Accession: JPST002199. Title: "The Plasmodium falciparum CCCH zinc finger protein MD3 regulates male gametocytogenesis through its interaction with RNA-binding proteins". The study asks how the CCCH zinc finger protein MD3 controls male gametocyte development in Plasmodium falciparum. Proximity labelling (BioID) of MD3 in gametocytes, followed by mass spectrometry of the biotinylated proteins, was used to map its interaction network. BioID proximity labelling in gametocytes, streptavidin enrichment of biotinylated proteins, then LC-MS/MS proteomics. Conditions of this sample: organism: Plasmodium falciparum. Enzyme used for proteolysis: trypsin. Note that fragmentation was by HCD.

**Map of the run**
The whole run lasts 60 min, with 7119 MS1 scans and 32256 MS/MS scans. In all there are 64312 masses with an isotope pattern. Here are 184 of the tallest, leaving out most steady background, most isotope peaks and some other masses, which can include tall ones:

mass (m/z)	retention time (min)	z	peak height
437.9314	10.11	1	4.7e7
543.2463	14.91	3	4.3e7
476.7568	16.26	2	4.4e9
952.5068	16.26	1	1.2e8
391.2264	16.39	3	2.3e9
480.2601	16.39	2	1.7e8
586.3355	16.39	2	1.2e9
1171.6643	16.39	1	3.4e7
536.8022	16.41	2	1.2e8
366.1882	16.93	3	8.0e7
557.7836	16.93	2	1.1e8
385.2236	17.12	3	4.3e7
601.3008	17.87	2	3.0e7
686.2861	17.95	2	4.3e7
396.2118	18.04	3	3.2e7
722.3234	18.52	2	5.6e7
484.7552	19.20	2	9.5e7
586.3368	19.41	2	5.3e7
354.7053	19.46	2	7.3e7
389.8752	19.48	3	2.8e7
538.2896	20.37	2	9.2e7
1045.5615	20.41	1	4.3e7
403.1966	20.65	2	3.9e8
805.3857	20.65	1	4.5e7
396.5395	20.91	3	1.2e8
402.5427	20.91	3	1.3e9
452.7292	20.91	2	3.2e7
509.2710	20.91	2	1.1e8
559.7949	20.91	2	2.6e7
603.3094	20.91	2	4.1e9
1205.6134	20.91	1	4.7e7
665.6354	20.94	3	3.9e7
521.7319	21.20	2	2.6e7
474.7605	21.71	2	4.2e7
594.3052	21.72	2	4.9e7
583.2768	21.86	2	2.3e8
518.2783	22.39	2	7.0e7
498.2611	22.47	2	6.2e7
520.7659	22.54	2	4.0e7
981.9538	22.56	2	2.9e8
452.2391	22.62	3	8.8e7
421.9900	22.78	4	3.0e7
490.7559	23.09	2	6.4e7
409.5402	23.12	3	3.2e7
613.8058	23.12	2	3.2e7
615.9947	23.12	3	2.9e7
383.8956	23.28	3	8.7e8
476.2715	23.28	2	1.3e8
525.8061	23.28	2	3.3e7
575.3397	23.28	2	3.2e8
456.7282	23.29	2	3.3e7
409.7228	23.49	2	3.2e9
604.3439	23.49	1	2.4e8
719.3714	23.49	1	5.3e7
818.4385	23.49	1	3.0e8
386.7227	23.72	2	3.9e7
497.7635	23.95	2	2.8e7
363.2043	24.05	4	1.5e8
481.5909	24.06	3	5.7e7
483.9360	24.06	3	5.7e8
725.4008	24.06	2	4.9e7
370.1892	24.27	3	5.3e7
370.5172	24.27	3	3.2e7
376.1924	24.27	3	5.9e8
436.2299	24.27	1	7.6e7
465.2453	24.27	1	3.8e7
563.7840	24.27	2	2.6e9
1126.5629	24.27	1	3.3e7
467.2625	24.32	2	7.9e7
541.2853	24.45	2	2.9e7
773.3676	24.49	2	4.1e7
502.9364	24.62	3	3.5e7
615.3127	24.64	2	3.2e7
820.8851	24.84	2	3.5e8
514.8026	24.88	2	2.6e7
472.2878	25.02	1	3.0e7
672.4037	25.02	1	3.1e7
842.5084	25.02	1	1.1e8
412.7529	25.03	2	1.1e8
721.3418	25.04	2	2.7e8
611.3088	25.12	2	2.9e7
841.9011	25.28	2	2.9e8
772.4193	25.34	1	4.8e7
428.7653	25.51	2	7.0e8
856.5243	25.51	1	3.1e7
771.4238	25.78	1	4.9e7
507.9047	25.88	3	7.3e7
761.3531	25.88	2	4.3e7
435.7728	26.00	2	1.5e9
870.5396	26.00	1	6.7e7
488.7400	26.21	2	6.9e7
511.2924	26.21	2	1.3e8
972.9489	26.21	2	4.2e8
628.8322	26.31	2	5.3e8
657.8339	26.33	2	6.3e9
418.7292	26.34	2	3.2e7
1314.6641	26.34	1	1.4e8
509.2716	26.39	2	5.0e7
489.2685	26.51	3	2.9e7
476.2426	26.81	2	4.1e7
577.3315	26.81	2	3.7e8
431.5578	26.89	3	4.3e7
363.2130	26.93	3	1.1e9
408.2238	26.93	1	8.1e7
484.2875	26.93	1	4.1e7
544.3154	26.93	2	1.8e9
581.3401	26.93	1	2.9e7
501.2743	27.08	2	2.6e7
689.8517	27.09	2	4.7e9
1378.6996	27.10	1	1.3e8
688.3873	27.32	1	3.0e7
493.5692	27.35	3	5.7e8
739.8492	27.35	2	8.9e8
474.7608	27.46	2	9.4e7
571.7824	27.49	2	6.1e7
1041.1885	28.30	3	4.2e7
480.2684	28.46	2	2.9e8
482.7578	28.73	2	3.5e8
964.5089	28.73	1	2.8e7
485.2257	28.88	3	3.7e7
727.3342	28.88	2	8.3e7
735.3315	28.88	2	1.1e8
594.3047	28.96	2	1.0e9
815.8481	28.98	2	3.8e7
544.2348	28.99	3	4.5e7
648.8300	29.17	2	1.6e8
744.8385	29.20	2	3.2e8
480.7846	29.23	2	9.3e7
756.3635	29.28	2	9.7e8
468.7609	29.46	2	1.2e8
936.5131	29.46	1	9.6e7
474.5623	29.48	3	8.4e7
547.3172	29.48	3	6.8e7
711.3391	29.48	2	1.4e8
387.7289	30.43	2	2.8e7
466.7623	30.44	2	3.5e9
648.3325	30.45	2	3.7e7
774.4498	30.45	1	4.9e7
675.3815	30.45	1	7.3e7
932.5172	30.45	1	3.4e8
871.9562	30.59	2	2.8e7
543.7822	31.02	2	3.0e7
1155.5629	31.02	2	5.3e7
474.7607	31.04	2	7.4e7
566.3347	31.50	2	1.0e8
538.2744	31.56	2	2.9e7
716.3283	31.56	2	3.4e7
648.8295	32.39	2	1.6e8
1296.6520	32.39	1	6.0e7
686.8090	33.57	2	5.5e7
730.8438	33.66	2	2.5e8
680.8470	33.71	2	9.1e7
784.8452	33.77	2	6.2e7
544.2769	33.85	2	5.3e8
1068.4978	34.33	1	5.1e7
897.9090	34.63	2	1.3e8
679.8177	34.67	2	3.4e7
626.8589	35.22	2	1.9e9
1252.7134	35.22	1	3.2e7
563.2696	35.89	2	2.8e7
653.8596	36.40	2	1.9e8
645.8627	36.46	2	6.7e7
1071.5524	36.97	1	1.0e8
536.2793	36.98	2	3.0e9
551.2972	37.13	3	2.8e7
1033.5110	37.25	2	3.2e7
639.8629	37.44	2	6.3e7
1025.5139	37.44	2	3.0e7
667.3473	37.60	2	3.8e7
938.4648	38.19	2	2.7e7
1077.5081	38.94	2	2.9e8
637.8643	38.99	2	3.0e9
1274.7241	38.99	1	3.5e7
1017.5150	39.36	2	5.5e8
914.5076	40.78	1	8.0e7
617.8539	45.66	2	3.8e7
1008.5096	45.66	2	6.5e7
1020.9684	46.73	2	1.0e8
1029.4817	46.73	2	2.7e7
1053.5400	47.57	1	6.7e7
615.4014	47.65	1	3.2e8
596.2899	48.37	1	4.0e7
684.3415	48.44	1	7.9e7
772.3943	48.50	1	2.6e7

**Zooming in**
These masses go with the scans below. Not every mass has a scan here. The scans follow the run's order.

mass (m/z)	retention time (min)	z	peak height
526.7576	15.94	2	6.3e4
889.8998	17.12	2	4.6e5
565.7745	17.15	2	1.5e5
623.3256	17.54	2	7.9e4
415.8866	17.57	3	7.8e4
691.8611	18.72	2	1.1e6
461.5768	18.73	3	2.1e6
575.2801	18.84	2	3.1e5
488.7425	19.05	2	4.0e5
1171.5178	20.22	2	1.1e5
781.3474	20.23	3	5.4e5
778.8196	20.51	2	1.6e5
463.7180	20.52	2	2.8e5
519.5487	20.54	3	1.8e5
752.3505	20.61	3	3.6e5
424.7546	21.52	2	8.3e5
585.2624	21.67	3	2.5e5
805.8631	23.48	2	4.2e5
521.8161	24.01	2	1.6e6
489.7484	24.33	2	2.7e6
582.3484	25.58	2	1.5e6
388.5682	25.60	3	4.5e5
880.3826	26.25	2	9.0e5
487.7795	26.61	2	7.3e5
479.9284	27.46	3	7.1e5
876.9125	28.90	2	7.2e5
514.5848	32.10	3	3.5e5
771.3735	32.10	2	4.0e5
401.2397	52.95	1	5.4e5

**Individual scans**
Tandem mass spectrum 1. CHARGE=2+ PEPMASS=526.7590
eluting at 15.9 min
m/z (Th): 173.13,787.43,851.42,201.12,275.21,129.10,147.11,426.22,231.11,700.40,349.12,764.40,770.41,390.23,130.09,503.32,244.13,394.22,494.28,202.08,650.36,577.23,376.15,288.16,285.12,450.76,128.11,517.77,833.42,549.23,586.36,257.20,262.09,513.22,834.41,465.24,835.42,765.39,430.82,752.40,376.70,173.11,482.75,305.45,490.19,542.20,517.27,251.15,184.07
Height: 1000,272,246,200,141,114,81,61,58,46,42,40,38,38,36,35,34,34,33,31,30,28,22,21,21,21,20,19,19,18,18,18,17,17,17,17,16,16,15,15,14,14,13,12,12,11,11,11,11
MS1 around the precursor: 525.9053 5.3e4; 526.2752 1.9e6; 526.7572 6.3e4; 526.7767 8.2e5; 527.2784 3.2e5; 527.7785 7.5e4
Top candidate: unidentified

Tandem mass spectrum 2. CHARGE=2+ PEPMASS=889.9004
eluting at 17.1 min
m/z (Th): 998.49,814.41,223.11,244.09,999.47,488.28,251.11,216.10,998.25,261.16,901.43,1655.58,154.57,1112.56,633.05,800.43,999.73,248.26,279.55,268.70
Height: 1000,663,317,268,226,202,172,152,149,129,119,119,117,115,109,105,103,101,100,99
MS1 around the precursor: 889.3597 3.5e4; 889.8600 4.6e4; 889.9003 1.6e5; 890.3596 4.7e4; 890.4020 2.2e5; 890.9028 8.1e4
Top candidate: SYSTNNNPSPNDNLNK
Match confidence: 90%
Ion assignments: 216.10 is TN internal, 223.11 is a(2), 251.11 is b(2), 261.16 is y(2), 488.28 is y(4), 814.41 is y(7), 901.43 is y(8), 998.49 is y(9), 1112.56 is y(10)

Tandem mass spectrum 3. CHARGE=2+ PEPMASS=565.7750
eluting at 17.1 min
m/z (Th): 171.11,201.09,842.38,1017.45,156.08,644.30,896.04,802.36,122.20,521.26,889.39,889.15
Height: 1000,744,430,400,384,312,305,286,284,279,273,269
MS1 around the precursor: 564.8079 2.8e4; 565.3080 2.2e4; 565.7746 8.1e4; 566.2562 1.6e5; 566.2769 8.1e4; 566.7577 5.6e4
Top candidate: IGASSASNSLSH
Match confidence: 99%
Ion assignments: 156.08 is y(1), 171.11 is b(2), 644.30 is y(6), 802.36 is y(8), 889.39 is y(9), 1017.45 is y(11)

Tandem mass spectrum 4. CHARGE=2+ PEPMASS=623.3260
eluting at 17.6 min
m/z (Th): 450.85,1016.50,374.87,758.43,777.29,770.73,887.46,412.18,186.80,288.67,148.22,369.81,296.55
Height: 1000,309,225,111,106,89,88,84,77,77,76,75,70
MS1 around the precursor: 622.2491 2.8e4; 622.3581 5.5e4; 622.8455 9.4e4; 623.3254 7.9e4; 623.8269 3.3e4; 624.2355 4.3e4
Top candidate: TKEEINELNR
Match confidence: 90%
Ion assignments: 758.43 is y(6), 887.46 is y(7), 1016.50 is y(8)

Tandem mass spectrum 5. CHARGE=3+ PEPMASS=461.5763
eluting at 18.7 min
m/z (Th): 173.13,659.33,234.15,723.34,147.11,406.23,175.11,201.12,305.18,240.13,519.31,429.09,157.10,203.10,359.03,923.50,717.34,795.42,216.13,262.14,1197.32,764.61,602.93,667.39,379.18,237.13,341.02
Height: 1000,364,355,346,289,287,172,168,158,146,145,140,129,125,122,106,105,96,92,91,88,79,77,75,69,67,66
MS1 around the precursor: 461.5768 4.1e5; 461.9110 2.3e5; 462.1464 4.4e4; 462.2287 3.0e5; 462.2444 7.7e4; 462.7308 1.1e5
Top candidate: TTEKQEFITASK
Match confidence: 99%
Ion assignments: 147.11 is y(1), 175.11 is a(2), 203.10 is b(2), 216.13 is y(2)-18, 234.15 is y(2), 305.18 is y(3), 406.23 is y(4), 519.31 is y(5), 717.34 is b(6), 795.42 is y(7), 923.50 is y(8)

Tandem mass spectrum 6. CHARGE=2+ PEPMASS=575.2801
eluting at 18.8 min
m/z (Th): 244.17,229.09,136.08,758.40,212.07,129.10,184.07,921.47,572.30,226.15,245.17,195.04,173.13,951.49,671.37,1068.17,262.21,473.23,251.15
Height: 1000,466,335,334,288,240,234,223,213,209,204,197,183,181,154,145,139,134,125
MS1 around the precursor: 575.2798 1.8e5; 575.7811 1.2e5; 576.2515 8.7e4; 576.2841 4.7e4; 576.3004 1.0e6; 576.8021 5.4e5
Top candidate: NNYSVVNDPK
Match confidence: 99%
Ion assignments: 129.10 is y(1)-18, 136.08 is Y immonium, 212.07 is b(2)-17, 226.15 is y(2)-18, 229.09 is b(2), 244.17 is y(2), 473.23 is y(4), 572.30 is y(5), 671.37 is y(6), 758.40 is y(7), 921.47 is y(8)

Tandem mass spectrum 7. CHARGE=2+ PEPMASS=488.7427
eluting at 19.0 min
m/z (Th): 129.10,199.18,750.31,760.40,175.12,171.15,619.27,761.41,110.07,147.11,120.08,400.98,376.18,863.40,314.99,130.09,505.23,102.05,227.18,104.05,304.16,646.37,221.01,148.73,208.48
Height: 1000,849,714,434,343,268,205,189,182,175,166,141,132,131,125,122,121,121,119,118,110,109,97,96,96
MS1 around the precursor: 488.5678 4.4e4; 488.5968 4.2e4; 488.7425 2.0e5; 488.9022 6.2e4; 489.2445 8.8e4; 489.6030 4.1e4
Top candidate: LIMNENDK
Match confidence: 99%
Ion assignments: 102.05 is E immonium, 104.05 is M immonium, 129.10 is y(1)-18, 130.09 is y(1)-17, 147.11 is y(1), 199.18 is a(2), 227.18 is b(2), 376.18 is y(3), 505.23 is y(4), 619.27 is y(5), 750.31 is y(6), 863.40 is y(7)

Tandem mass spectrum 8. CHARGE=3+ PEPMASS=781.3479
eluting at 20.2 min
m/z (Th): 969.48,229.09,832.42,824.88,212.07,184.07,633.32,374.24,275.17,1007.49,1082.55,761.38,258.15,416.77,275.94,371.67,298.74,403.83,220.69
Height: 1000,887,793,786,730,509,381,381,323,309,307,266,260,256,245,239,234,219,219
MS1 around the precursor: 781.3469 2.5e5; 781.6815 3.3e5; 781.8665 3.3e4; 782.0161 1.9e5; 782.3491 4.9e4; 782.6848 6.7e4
Top candidate: NNTNSYSNDSYLHAQSGDVQK
Match confidence: 90%
Ion assignments: 212.07 is b(2)-17, 229.09 is b(2), 258.15 is y(2)-17, 275.17 is y(2), 374.24 is y(3), 633.32 is y(6), 761.38 is y(7), 824.88 is y(15)^2+, 832.42 is y(8), 969.48 is y(9), 1082.55 is y(10)

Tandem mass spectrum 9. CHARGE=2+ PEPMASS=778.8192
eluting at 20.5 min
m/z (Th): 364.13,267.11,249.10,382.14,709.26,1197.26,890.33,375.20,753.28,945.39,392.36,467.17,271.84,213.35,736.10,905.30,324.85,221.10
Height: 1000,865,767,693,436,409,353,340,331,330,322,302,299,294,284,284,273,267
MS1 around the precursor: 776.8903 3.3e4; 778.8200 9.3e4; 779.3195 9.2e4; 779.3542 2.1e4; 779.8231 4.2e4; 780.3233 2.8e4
Top candidate: EHDMVDYEYNNK
Match confidence: 90%
Ion assignments: 249.10 is b(2)-18, 267.11 is b(2), 364.13 is b(3)-18, 375.20 is y(3), 382.14 is b(3), 709.26 is b(6)-18, 890.33 is b(7), 945.39 is y(7)

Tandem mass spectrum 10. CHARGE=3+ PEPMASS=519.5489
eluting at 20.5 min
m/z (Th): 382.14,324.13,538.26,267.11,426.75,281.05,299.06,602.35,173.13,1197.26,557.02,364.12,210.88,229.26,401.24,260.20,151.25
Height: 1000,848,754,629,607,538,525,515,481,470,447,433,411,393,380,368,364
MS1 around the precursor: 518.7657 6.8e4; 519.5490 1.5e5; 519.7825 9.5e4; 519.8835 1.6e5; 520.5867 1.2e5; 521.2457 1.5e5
Top candidate: EHDMVDYEYNNK
Match confidence: 90%
Ion assignments: 267.11 is b(2), 364.12 is b(3)-18, 382.14 is b(3), 538.26 is y(4)

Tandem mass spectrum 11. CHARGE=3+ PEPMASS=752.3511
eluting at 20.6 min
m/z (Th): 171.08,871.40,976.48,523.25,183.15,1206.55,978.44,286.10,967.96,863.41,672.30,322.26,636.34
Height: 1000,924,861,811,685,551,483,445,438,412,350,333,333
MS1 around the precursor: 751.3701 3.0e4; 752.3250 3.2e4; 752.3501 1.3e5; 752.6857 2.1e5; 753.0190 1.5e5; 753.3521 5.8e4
Top candidate: STDPIGINNHNNNNNLSSSSR
Match confidence: 90%
Ion assignments: 171.08 is b(2)-18, 286.10 is b(3)-18, 523.25 is y(5), 636.34 is y(6), 672.30 is y(12)^2+, 871.40 is y(16)^2+, 967.96 is y(18)-17^2+, 976.48 is y(18)^2+, 1206.55 is y(11)

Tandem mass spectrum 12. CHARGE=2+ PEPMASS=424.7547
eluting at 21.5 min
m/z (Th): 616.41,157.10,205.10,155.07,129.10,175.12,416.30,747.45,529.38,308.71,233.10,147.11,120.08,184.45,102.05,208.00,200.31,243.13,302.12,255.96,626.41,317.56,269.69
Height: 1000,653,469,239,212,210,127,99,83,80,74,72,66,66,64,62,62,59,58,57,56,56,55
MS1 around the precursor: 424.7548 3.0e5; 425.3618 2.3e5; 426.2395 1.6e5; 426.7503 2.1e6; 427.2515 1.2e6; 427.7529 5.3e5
Top candidate: TMSLLKR
Match confidence: 98%
Ion assignments: 175.12 is y(1), 205.10 is a(2), 233.10 is b(2), 302.12 is b(3)-18, 308.71 is y(5)^2+, 416.30 is y(3), 529.38 is y(4), 616.41 is y(5), 747.45 is y(6)

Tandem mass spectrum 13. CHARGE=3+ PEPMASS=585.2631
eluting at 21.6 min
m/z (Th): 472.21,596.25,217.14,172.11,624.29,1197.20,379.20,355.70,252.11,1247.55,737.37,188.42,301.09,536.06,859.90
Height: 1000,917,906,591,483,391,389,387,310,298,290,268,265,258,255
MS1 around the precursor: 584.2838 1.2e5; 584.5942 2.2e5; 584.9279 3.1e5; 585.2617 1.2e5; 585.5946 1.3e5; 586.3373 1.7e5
Top candidate: MIQHNISSNMGC(cam)TMK isolated at M+2
Match confidence: 90%
Ion assignments: 217.14 is a(2), 252.11 is HN internal, 379.20 is y(3), 596.25 is y(5), 624.29 is b(5), 737.37 is b(6)

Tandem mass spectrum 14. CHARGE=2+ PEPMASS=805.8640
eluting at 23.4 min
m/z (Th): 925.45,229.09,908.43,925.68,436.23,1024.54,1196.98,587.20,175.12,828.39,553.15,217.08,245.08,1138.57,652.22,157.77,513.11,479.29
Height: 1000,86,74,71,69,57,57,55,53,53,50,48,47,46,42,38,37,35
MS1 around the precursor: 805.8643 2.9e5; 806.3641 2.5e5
Top candidate: DENNNVPYNYNVR
Match confidence: 99%
Ion assignments: 175.12 is y(1), 217.08 is a(2), 229.09 is NN internal, 245.08 is b(2), 587.20 is b(5), 828.39 is y(6), 908.43 is y(7)-17, 925.45 is y(7), 1024.54 is y(8), 1138.57 is y(9)

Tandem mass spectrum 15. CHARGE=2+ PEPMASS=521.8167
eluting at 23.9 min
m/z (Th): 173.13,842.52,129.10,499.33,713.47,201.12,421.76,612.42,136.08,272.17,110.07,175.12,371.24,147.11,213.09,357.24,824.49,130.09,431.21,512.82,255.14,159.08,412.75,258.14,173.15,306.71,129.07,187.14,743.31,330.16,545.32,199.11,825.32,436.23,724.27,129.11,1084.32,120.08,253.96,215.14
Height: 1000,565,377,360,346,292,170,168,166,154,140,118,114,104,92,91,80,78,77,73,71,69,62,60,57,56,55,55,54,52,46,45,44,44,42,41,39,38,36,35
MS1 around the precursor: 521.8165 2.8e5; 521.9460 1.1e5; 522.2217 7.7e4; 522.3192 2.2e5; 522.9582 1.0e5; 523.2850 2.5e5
Top candidate: SIETIKVPR
Match confidence: 99%
Ion assignments: 129.11 is R immonium, 173.13 is a(2), 175.12 is y(1), 187.14 is TI-28 internal, 201.12 is b(2), 215.14 is TI internal, 255.14 is y(2)-17, 272.17 is y(2), 306.71 is y(5)^2+, 330.16 is b(3), 357.24 is y(6)^2+, 371.24 is y(3), 412.75 is y(7)-18^2+, 421.76 is y(7)^2+, 431.21 is b(4), 499.33 is y(4), 512.82 is precursor-18^2+, 612.42 is y(5), 713.47 is y(6), 824.49 is y(7)-18, 842.52 is y(7)

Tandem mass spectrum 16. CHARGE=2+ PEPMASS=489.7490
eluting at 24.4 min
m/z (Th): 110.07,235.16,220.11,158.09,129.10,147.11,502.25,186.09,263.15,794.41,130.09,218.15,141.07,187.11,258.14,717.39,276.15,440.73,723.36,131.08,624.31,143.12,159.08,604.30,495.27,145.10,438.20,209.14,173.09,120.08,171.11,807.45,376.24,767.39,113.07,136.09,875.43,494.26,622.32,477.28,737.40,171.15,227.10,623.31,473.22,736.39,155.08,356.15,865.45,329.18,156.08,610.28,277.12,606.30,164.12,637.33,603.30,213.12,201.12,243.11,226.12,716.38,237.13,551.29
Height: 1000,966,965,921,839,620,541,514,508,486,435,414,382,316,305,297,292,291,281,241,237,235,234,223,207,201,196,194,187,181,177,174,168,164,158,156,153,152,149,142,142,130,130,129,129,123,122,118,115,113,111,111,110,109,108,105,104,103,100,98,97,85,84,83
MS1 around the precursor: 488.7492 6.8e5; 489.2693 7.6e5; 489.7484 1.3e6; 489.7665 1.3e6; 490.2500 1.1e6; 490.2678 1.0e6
Top candidate: NAGLEFEAK
Match confidence: 99%
Ion assignments: 120.08 is F immonium, 129.10 is y(1)-18, 130.09 is y(1)-17, 147.11 is y(1), 158.09 is a(2), 186.09 is b(2), 201.12 is y(2)-17, 218.15 is y(2), 243.11 is b(3), 329.18 is y(3)-18, 494.26 is y(4), 623.31 is y(5), 736.39 is y(6)

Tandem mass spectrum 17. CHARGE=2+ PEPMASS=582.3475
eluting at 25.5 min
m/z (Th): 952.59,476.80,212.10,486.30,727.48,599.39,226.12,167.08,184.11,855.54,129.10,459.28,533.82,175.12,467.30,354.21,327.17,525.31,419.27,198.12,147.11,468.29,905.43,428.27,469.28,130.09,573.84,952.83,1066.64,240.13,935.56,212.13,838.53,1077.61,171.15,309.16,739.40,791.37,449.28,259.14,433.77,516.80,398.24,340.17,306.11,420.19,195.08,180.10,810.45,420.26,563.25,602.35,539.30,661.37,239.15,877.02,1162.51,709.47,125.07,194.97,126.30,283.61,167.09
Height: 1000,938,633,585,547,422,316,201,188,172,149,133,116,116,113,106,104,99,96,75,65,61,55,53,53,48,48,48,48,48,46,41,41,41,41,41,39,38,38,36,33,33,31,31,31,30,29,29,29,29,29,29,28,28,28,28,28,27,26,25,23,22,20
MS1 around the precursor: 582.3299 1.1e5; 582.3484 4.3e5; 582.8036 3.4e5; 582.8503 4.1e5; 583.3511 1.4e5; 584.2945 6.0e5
Top candidate: PNPQKLPITR
Match confidence: 99%
Ion assignments: 175.12 is y(1), 184.11 is a(2), 195.08 is b(2)-17, 198.12 is PQ-28 internal, 212.10 is b(2), 226.12 is PQ internal, 259.14 is y(2)-17, 309.16 is b(3), 354.21 is PQK internal, 419.27 is y(7)-18^2+, 420.19 is b(4)-17, 428.27 is y(7)^2+, 467.30 is PQKL internal, 468.29 is y(4)-18, 469.28 is y(4)-17, 476.80 is y(8)^2+, 486.30 is y(4), 525.31 is y(9)-17^2+, 533.82 is y(9)^2+, 573.84 is precursor-17^2+, 599.39 is y(5), 661.37 is b(6)-17, 709.47 is y(6)-18, 727.48 is y(6), 855.54 is y(7), 935.56 is y(8)-17, 952.59 is y(8), 1066.64 is y(9)

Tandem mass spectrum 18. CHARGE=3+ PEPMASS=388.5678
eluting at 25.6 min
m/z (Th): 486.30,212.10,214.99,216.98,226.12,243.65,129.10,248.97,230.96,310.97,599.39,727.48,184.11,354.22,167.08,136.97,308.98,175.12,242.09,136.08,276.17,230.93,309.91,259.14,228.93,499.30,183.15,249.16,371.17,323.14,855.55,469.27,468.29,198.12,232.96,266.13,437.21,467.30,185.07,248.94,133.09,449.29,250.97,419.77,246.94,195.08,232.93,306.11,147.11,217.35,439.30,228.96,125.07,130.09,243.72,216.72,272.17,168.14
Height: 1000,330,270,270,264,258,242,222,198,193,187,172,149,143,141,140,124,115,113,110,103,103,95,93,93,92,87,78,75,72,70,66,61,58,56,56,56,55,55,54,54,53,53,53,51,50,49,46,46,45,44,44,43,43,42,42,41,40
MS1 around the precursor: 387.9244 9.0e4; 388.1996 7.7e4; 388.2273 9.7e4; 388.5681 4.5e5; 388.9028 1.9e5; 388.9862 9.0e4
The same neutral mass as scan 17, in a different charge state and at about the same time. Shared peaks include that scan's b(2), y(1), y(4), y(5), y(6) and y(7).
Top candidate: PNPQKLPITR
Match confidence: 99%
Ion assignments: 175.12 is y(1), 184.11 is a(2), 195.08 is b(2)-17, 212.10 is b(2), 243.65 is y(4)^2+, 259.14 is y(2)-17, 276.17 is y(2), 354.22 is PQK internal, 419.77 is y(7)-17^2+, 437.21 is b(4), 467.30 is PQKL internal, 468.29 is y(4)-18, 469.27 is y(4)-17, 486.30 is y(4), 599.39 is y(5), 727.48 is y(6), 855.55 is y(7)

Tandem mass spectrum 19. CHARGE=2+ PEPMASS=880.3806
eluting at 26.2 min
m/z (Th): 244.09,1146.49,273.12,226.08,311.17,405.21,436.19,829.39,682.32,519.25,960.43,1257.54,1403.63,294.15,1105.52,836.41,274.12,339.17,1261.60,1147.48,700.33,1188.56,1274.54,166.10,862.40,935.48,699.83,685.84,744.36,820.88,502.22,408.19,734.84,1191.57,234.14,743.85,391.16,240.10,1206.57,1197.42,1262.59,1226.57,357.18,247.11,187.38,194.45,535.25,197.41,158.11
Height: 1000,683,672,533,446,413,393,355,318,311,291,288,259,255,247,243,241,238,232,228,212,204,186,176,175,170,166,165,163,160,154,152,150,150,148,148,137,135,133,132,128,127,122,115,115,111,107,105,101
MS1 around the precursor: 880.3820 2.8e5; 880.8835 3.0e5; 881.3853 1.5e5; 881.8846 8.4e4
Top candidate: ENIEQGEMFYNGNSK
Match confidence: 99%
Ion assignments: 226.08 is b(2)-18, 234.14 is y(2), 244.09 is b(2), 339.17 is b(3)-18, 357.18 is b(3), 405.21 is y(4), 502.22 is y(5)-17, 519.25 is y(5), 682.32 is y(6), 829.39 is y(7), 960.43 is y(8), 1146.49 is y(10), 1257.54 is y(11)-17, 1274.54 is y(11)

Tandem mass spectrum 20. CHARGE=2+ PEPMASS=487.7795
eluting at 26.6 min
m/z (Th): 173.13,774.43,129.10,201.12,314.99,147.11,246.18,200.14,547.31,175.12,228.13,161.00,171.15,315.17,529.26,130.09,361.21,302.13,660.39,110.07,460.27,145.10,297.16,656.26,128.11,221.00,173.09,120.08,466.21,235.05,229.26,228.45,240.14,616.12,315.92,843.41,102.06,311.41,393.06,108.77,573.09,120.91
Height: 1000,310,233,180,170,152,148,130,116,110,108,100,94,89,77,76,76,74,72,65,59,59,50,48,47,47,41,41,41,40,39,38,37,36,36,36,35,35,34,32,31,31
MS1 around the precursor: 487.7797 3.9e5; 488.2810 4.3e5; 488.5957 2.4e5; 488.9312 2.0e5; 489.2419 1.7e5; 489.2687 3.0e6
Top candidate: TVNLSVDVK
Match confidence: 99%
Ion assignments: 129.10 is y(1)-18, 130.09 is y(1)-17, 147.11 is y(1), 173.13 is a(2), 200.14 is NL-28 internal, 201.12 is b(2), 228.13 is NL internal, 246.18 is y(2), 297.16 is b(3)-18, 302.13 is SVD internal, 315.17 is b(3), 361.21 is y(3), 460.27 is y(4), 547.31 is y(5), 660.39 is y(6), 774.43 is y(7)

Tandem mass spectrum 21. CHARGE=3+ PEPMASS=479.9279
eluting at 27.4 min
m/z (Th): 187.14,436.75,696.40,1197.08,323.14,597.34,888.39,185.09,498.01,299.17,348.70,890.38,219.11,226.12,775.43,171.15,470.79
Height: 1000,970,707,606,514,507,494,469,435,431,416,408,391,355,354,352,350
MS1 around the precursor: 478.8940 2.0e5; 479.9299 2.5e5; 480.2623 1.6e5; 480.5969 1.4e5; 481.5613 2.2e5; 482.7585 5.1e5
Top candidate: DNKVDGIVHEALK
Match confidence: 60%
Ion assignments: 299.17 is y(5)^2+, 348.70 is y(6)^2+, 597.34 is y(5), 696.40 is y(6)

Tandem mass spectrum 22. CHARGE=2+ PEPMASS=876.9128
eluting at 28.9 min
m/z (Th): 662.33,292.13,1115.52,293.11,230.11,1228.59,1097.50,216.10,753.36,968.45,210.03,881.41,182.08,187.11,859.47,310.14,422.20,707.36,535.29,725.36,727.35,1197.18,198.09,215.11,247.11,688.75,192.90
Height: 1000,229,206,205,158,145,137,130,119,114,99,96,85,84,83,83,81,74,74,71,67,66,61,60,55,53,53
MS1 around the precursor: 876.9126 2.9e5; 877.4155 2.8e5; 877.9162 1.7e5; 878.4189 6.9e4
Top candidate: VSTNDVHQSFINTQY
Match confidence: 99%
Ion assignments: 182.08 is y(1), 187.11 is b(2), 292.13 is y(2)-18, 293.11 is y(2)-17, 310.14 is y(2), 725.36 is a(7), 753.36 is b(7), 881.41 is b(8), 968.45 is b(9), 1097.50 is b(10)-18, 1115.52 is b(10), 1228.59 is b(11)

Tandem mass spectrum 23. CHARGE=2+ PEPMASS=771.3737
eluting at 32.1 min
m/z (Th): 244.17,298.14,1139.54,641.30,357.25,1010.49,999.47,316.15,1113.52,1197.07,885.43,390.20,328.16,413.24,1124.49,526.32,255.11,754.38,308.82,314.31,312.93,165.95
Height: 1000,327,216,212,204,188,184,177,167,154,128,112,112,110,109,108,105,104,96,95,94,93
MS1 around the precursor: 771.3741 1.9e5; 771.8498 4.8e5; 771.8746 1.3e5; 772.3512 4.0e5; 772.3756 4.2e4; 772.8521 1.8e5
Top candidate: DSILNNMINHAGDK
Match confidence: 99%
Ion assignments: 298.14 is b(3)-18, 316.15 is b(3), 390.20 is y(4), 641.30 is y(6), 754.38 is y(7), 885.43 is y(8), 999.47 is y(9), 1113.52 is y(10)

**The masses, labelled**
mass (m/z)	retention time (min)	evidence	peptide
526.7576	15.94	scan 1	unknown
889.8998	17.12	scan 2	SYSTNNNPSPNDNLNK
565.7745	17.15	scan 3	IGASSASNSLSH
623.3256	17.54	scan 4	TKEEINELNR
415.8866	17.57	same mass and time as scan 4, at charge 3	TKEEINELNR
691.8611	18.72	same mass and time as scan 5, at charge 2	TTEKQEFITASK
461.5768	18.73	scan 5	TTEKQEFITASK
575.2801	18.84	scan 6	NNYSVVNDPK
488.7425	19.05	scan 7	LIMNENDK
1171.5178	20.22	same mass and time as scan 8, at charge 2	NNTNSYSNDSYLHAQSGDVQK
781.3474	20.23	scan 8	NNTNSYSNDSYLHAQSGDVQK
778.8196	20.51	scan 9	EHDMVDYEYNNK
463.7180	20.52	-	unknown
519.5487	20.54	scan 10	EHDMVDYEYNNK
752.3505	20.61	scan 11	STDPIGINNHNNNNNLSSSSR
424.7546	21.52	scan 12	TMSLLKR
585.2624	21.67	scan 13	MIQHNISSNMGC(cam)TMK isolated at M+2
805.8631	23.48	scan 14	DENNNVPYNYNVR
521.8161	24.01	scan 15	SIETIKVPR
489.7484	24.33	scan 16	NAGLEFEAK
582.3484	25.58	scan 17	PNPQKLPITR
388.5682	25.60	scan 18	PNPQKLPITR
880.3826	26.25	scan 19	ENIEQGEMFYNGNSK
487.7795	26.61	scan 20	TVNLSVDVK
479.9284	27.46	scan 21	DNKVDGIVHEALK (uncertain)
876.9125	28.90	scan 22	VSTNDVHQSFINTQY
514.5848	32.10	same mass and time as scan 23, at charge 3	DSILNNMINHAGDK
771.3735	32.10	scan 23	DSILNNMINHAGDK
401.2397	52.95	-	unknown